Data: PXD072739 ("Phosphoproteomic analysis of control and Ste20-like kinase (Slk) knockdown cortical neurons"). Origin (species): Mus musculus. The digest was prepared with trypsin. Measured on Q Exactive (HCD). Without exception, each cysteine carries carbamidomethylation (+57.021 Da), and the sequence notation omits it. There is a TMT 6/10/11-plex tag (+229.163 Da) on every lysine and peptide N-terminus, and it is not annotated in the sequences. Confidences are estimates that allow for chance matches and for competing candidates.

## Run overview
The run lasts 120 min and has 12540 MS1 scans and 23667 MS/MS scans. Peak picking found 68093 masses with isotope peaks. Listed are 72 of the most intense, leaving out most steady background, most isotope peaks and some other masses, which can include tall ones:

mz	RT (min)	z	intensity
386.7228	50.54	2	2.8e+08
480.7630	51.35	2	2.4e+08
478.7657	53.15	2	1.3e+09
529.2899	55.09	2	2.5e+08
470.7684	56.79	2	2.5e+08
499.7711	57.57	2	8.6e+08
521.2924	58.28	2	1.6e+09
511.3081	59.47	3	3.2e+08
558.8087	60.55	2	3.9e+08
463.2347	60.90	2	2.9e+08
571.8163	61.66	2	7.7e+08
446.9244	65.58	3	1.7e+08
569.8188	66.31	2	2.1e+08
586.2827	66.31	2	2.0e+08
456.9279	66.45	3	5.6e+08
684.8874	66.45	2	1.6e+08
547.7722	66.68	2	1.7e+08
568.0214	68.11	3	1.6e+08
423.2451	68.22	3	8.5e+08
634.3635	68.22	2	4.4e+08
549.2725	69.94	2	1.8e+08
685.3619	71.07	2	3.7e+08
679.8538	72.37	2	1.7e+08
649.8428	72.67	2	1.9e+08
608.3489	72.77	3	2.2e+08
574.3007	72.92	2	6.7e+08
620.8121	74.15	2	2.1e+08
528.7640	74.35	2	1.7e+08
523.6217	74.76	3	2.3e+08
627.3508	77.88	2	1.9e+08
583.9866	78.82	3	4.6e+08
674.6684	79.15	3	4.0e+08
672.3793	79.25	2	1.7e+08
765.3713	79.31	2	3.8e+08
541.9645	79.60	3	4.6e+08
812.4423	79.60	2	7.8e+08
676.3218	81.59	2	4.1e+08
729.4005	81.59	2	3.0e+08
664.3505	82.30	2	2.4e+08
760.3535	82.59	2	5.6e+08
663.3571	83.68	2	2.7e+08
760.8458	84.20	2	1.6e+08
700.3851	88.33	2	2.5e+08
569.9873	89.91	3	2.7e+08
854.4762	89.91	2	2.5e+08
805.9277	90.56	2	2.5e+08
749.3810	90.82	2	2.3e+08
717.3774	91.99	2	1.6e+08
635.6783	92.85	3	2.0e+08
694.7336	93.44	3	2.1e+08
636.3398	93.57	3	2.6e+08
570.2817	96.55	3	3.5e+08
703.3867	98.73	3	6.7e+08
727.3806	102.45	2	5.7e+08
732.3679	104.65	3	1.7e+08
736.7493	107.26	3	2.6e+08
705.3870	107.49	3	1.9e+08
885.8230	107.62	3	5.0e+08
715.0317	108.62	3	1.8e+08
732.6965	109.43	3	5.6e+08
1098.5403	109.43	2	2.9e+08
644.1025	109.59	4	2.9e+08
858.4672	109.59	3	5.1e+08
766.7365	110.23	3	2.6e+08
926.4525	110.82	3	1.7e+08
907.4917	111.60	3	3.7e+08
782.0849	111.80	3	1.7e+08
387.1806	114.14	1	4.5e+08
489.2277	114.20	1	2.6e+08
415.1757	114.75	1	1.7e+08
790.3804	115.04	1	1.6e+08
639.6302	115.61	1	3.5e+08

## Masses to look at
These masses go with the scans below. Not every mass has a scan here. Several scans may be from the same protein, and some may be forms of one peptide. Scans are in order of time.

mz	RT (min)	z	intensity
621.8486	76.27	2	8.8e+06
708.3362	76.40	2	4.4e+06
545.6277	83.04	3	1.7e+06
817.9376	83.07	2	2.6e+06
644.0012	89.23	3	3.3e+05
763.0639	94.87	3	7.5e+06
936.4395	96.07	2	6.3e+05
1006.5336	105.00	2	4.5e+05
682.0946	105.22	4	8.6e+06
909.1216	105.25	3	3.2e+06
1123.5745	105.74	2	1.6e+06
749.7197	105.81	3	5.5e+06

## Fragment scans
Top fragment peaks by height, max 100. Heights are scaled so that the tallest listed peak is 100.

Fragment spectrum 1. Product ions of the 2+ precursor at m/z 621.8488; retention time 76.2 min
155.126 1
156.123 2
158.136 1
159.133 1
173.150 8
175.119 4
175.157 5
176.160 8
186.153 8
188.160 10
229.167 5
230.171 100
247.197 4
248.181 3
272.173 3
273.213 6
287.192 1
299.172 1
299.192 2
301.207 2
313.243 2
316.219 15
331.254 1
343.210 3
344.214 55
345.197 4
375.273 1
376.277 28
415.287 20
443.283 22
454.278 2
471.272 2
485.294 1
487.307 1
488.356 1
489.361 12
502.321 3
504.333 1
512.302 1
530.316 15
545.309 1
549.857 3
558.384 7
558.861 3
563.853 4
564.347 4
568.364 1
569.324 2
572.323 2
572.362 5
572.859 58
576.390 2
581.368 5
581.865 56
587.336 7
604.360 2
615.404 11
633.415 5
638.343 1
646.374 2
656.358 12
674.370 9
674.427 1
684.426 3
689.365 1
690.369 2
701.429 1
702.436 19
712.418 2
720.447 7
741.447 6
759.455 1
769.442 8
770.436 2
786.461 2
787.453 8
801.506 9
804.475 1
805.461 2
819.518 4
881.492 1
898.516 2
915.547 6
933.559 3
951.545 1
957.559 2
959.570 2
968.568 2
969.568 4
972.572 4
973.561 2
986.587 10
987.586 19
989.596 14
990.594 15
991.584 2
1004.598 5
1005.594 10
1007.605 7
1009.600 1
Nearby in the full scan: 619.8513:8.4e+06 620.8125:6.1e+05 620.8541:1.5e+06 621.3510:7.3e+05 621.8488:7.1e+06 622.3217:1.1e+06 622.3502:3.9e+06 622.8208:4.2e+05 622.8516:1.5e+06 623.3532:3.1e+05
Identified fragments: 230.17 whole tag, 316.22 a1, 344.21 b1, 376.28 y1, 415.29 a2, 443.28 b2, 489.36 y2, 502.32 a3, 512.30 b3-H2O, 530.32 b3, 558.38 y3-H3PO4, 569.32 b4-H2O, 572.86 p-H3PO4 2+, 587.34 b4, 615.40 y4-H3PO4, 638.34 y3-H2O, 656.36 y3, 702.44 y5-H3PO4, 769.44 b6-H3PO4, 801.51 y6-H3PO4
Assignment: NVSGS(+79.97)LK
Match probability: 0.70
Other possibilities: NVS(+79.97)GSLK (confidence 0.30)
These differ only in where the modification sits.
From: Serine/threonine-protein kinase 4 (Stk4, Q9JI11)

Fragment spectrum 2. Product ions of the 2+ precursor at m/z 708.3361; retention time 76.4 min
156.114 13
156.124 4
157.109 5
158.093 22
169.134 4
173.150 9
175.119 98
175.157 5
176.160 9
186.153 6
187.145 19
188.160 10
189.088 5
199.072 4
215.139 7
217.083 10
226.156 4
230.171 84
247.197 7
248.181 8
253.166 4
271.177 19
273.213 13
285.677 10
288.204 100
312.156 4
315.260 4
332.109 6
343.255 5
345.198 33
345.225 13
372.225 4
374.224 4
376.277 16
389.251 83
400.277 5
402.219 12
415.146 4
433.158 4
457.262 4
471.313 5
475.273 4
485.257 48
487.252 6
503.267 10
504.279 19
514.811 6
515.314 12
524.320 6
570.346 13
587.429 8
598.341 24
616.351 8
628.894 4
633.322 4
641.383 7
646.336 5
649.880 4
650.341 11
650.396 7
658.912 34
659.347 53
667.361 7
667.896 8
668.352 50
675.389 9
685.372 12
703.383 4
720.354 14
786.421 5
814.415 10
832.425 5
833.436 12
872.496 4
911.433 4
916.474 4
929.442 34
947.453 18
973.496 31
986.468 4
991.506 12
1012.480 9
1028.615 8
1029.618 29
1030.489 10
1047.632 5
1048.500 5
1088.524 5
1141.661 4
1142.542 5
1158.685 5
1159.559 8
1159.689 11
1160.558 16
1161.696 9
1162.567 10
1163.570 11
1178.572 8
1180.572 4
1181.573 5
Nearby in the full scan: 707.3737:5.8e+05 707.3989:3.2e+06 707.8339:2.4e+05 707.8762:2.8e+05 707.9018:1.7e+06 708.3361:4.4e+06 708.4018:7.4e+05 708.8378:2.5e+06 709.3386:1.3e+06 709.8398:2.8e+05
Identified fragments: 157.11 y1-H2O, 158.09 y1-NH3, 175.12 y1, 187.15 int TI-CO, 189.09 int SE-CO, 199.07 int SE-H2O, 215.14 int TI, 217.08 int SE, 230.17 whole tag, 271.18 y2-NH3, 288.20 y2, 332.11 int SED, 345.20 b1, 372.23 y3-NH3, 374.22 a2, 389.25 y3, 402.22 b2, 433.16 int SEDT, 485.26 b3-H3PO4, 487.25 y4-NH3, 504.28 y4, 598.34 b4-H3PO4, 633.32 y5, 659.35 p-H3PO4 2+, 685.37 b5-H3PO4, 720.35 y6, 814.42 b6-H3PO4, 833.44 y7, 916.47 y8-H3PO4, 929.44 b7-H3PO4, 973.50 y9-H3PO4, 1030.49 b8-H3PO4
Assignment: DGT(+79.97)ISEDTIR
Match probability: 0.98
From: Tumor susceptibility gene 101 protein (Tsg101, Q61187)

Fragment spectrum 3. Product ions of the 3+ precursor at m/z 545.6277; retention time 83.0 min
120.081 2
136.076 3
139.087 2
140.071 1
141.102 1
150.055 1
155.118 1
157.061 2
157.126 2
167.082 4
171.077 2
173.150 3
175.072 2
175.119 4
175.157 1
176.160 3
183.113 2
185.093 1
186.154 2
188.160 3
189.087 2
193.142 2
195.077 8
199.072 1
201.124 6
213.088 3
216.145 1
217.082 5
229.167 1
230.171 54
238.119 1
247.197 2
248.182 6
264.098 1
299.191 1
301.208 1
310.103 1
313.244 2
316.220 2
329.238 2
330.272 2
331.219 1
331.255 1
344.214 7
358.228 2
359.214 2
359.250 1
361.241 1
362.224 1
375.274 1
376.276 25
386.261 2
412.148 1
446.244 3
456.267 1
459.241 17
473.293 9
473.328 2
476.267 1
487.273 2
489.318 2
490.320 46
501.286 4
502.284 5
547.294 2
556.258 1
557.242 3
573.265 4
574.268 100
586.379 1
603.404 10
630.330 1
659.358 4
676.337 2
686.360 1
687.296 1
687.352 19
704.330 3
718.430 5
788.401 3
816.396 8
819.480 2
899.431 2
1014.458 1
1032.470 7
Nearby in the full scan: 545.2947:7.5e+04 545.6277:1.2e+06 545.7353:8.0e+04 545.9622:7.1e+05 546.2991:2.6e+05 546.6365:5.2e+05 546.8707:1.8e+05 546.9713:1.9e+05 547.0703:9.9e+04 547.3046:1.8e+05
Identified fragments: 189.09 int TD-CO, 199.07 int TD-H2O, 217.08 int TD, 230.17 whole tag, 316.22 a1, 344.21 b1, 359.25 y1-NH3, 376.28 y1, 459.24 b2, 473.29 y2-NH3, 490.32 y2, 556.26 b3-H2O, 557.24 b3-NH3, 574.27 b3, 586.38 y3-NH3, 603.40 y3, 659.36 a4, 687.35 b4, 718.43 y4, 788.40 a5, 816.40 b5, 819.48 y5, 899.43 b6-H2O, 1014.46 b7-H2O, 1032.47 b7
Assignment: NDDIETDINK
Match probability: 0.99
From: Cytosolic carboxypeptidase 1 (Agtpbp1, Q641K1)

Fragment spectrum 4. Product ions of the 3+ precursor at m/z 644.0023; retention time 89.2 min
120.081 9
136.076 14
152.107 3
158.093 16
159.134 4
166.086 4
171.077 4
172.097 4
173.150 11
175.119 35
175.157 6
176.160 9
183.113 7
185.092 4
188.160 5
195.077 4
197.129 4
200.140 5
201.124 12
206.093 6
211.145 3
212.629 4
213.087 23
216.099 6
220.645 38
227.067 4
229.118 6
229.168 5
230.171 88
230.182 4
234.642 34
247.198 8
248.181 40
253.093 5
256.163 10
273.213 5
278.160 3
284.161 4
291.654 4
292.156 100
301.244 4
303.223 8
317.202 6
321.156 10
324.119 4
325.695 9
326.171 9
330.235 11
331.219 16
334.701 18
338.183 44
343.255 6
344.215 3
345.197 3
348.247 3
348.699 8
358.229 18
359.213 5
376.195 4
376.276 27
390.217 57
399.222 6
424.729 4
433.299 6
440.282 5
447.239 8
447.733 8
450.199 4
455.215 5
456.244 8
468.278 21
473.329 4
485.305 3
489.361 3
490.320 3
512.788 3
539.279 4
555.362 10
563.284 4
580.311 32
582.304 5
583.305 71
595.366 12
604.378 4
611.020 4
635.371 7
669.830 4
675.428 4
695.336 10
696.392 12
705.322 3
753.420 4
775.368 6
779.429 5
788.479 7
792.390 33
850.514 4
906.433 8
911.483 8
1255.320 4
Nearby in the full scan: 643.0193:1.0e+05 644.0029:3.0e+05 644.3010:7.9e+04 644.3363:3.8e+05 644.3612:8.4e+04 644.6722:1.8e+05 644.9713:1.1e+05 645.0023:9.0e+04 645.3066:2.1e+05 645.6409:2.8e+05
Identified fragments: none
Assignment: no reliable match

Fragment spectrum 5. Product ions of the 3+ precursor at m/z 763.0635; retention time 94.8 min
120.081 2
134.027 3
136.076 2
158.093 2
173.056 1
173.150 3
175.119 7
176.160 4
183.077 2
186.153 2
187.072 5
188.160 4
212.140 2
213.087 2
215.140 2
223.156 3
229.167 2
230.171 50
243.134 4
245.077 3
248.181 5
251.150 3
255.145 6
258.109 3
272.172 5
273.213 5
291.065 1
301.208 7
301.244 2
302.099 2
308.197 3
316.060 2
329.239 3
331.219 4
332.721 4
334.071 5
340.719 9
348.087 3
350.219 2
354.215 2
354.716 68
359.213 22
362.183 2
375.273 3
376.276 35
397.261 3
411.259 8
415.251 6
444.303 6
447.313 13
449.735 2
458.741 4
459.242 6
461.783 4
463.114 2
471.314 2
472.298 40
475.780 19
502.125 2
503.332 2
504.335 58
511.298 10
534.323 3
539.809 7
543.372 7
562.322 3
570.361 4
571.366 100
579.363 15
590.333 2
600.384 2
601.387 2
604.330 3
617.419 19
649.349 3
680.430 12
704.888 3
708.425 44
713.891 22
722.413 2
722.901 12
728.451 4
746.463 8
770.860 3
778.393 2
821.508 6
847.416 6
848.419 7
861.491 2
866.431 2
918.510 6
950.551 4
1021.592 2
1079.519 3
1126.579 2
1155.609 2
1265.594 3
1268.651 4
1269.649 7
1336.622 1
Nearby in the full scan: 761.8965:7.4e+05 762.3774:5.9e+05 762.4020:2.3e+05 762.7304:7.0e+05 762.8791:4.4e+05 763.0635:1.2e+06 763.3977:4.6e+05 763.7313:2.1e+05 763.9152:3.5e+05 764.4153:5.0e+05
Identified fragments: none
Assignment: unidentified

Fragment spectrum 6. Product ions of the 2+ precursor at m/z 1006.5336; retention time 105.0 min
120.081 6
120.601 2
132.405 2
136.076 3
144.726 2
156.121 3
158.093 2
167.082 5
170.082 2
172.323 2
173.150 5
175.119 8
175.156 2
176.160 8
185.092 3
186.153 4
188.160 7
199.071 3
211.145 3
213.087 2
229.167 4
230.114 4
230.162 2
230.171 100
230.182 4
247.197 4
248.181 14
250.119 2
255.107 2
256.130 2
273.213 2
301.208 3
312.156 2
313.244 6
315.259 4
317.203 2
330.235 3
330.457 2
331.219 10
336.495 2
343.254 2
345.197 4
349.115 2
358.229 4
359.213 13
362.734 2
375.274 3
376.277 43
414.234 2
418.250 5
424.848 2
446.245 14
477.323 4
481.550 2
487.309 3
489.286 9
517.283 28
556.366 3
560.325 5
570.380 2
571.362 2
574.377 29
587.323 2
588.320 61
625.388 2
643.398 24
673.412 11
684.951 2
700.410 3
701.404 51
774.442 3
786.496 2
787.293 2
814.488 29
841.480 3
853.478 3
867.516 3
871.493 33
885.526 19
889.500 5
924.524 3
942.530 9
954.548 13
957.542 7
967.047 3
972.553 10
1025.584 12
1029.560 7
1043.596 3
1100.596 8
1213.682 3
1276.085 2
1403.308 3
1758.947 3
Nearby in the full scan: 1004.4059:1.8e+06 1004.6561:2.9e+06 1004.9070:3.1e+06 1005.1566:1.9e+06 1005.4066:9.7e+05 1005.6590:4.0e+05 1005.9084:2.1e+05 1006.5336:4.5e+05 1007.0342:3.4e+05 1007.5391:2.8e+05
Identified fragments: 230.11 int SAA, 230.17 whole tag, 256.13 int SAP, 331.22 a1, 359.21 b1, 376.28 y1, 418.25 a2, 446.25 b2, 477.32 y2, 489.29 a3, 517.28 b3, 556.37 y3-H2O, 560.33 a4, 574.38 y3, 588.32 b4, 643.40 y4-H3PO4, 673.41 a5, 701.40 b5, 774.44 y5-H3PO4, 786.50 a6, 814.49 b6, 867.52 b7-H2O, 871.49 y6-H3PO4, 885.53 b7, 942.53 y7-H3PO4, 954.55 b8-H2O, 957.54 p-H3PO4 2+, 972.55 b8, 1025.58 b9-H2O, 1029.56 y8-H3PO4, 1043.60 b9, 1100.60 y9-H3PO4, 1213.68 y10-H3PO4
Assignment: ESAALLASAPMS(+79.97)PTK
Match probability: 0.99
From: Sodium channel modifier 1 (Scnm1, Q8K136)

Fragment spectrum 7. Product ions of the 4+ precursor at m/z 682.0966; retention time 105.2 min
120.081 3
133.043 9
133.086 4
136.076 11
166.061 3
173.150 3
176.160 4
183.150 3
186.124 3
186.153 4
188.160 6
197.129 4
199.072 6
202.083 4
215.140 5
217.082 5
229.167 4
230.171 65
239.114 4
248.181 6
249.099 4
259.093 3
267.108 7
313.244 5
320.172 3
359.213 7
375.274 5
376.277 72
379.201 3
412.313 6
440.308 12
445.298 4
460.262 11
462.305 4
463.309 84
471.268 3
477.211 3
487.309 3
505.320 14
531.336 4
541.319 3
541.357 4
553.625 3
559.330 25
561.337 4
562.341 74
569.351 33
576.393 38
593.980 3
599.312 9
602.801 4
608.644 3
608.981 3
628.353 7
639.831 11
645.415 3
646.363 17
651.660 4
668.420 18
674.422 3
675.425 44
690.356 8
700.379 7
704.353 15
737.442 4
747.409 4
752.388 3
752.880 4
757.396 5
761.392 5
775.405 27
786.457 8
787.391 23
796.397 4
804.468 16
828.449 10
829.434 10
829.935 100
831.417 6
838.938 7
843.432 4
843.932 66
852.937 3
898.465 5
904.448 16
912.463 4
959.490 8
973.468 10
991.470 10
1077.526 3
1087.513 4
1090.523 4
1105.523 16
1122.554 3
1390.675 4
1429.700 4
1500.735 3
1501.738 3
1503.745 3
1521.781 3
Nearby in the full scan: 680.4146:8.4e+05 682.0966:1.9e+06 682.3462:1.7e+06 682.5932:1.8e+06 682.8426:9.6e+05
Identified fragments: 133.04 imm C(cam), 136.08 imm Y, 230.17 whole tag, 239.11 int HE-CO, 249.10 int HE-H2O, 267.11 int HE, 320.17 int YR, 376.28 y1, 412.31 a2, 440.31 b2, 471.27 y6 2+, 487.31 y2-H2O, 505.32 y2, 541.36 a3, 562.34 y3, 569.35 b3, 602.80 y8-NH3 2+, 639.83 b8 2+, 668.42 b4, 675.43 y4, 704.35 b9 2+, 752.88 b10 2+, 786.46 y5-H2O, 787.39 b11-H3PO4 2+, 804.47 y5, 828.45 b5, 843.93 b12-H3PO4 2+, 912.46 b13-H3PO4 2+, 959.49 b6, 1122.55 b7, 1390.68 b9-NH3, 1429.70 y10-H2O
Assignment: PIEVCMYREPS(+79.97)LHEIGEK
Match probability: 0.99
From: Fibroblast growth factor 12 (Fgf12, P61329)

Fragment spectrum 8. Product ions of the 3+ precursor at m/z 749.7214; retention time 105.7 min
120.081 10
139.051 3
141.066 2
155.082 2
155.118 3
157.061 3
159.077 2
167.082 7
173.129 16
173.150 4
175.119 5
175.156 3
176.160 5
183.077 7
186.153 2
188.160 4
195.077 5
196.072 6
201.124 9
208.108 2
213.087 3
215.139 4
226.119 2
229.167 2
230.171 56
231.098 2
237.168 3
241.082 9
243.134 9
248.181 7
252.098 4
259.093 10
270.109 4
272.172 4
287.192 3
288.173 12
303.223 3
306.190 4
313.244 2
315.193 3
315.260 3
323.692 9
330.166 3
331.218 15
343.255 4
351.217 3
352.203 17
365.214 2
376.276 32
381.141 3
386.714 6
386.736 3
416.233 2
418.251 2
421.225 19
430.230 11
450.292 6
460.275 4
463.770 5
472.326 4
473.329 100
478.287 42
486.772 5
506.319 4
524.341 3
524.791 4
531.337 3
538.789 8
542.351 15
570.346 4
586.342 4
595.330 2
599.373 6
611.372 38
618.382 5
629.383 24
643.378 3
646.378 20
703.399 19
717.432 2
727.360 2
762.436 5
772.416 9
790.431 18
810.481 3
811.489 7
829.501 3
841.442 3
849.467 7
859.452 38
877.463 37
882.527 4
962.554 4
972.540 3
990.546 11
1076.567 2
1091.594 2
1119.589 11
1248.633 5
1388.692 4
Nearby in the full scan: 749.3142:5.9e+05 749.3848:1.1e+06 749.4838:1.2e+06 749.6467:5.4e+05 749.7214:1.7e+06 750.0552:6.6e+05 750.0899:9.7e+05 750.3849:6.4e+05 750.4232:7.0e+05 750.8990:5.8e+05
Identified fragments: 120.08 imm F, 141.07 int AS-H2O, 159.08 int AS, 173.13 int SL-CO, 201.12 int SL, 215.14 int LE-CO, 226.12 int PAG, 230.17 whole tag, 231.10 int EE-CO, 237.17 y2 2+, 241.08 int EE-H2O, 243.13 int LE, 259.09 int EE, 303.22 a1, 315.19 y4-H3PO4 2+, 330.17 int SLE, 331.22 b1, 376.28 y1, 450.29 a2, 460.28 b2-H2O, 473.33 y2, 478.29 b2, 542.35 y3-H3PO4, 618.38 a4, 629.38 y4-H3PO4, 646.38 b4, 703.40 b5, 727.36 y4, 762.44 a6, 772.42 b6-H2O, 790.43 b6, 829.50 y6-H3PO4, 849.47 a7, 859.45 b7-H2O, 877.46 b7, 962.55 a8, 972.54 b8-H2O, 990.55 b8, 1091.59 a9, 1119.59 b9, 1248.63 b10, 1388.69 b12-H2O
Assignment: TFPAGSSLEEASLSS(+79.97)PK with an M+1 precursor
Match probability: 0.95
From: HEAT repeat-containing protein 6 (Heatr6, Q6P1G0)

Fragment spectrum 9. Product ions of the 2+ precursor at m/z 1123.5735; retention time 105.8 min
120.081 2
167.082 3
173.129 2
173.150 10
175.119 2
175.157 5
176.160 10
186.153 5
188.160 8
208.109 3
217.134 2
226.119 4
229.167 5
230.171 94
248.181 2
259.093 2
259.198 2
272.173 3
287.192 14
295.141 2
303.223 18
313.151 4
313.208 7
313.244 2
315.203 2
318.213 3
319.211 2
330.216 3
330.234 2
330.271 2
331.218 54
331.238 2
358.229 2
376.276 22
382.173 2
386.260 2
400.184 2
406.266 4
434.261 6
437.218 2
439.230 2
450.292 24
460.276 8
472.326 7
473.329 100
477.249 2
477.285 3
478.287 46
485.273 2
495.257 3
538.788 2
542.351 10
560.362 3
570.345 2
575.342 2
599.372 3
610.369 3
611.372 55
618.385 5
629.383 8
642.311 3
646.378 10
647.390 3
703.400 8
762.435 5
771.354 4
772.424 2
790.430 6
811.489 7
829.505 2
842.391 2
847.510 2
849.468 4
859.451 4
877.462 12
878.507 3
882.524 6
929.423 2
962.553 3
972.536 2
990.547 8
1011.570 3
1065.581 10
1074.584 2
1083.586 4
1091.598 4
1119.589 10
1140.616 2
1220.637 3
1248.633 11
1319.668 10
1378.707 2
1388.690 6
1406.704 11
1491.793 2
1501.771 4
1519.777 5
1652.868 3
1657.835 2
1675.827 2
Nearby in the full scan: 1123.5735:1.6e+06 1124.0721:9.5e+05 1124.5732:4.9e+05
Identified fragments: 120.08 imm F, 226.12 int PAG, 230.17 whole tag, 259.09 int EE, 303.22 a1, 313.15 int PAGS, 331.22 b1, 376.28 y1, 400.18 int PAGSS, 450.29 a2, 460.28 b2-H2O, 473.33 y2, 478.29 b2, 542.35 y3-H2O, 560.36 y3, 575.34 b3, 618.39 a4, 629.38 y4-H3PO4, 646.38 b4, 703.40 b5, 762.44 a6, 772.42 b6-H2O, 790.43 b6, 829.51 y6-H3PO4, 849.47 a7, 859.45 b7-H2O, 877.46 b7, 962.55 a8, 972.54 b8-H2O, 990.55 b8, 1074.58 p-H3PO4 2+, 1091.60 a9, 1119.59 b9, 1220.64 a10, 1248.63 b10, 1319.67 b11, 1378.71 a12, 1388.69 b12-H2O, 1406.70 b12, 1491.79 a13, 1501.77 b13-H2O, 1519.78 b13, 1675.83 b15-H3PO4
Assignment: TFPAGSSLEEASLS(+79.97)SPK
Match probability: 0.50
Other possibilities: TFPAGSSLEEASLSS(+79.97)PK (confidence 0.40); TFPAGSSLEEAS(+79.97)LSSPK (confidence 0.10)
These differ only in where the modification sits.
From: HEAT repeat-containing protein 6 (Heatr6, Q6P1G0)

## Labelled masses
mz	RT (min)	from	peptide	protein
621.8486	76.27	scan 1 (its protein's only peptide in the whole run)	NVSGS(+79.97)LK (site uncertain)	Stk4 (rests on one peptide)
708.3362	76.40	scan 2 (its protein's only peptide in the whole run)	DGT(+79.97)ISEDTIR	Tsg101 (rests on one peptide)
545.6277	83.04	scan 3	NDDIETDINK	Agtpbp1
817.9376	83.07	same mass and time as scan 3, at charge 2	NDDIETDINK	Agtpbp1
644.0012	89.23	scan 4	unknown	-
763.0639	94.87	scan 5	unknown	-
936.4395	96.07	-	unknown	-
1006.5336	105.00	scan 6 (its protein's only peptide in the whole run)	ESAALLASAPMS(+79.97)PTK	Scnm1 (rests on one peptide)
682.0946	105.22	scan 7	PIEVCMYREPS(+79.97)LHEIGEK	Fgf12
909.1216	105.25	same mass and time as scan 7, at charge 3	PIEVCMYREPS(+79.97)LHEIGEK	Fgf12
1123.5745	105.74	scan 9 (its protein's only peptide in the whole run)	TFPAGSSLEEASLS(+79.97)SPK (site uncertain)	Heatr6 (rests on one peptide)
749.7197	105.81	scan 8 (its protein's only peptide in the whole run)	TFPAGSSLEEASLSS(+79.97)PK with an M+1 precursor	Heatr6 (rests on one peptide)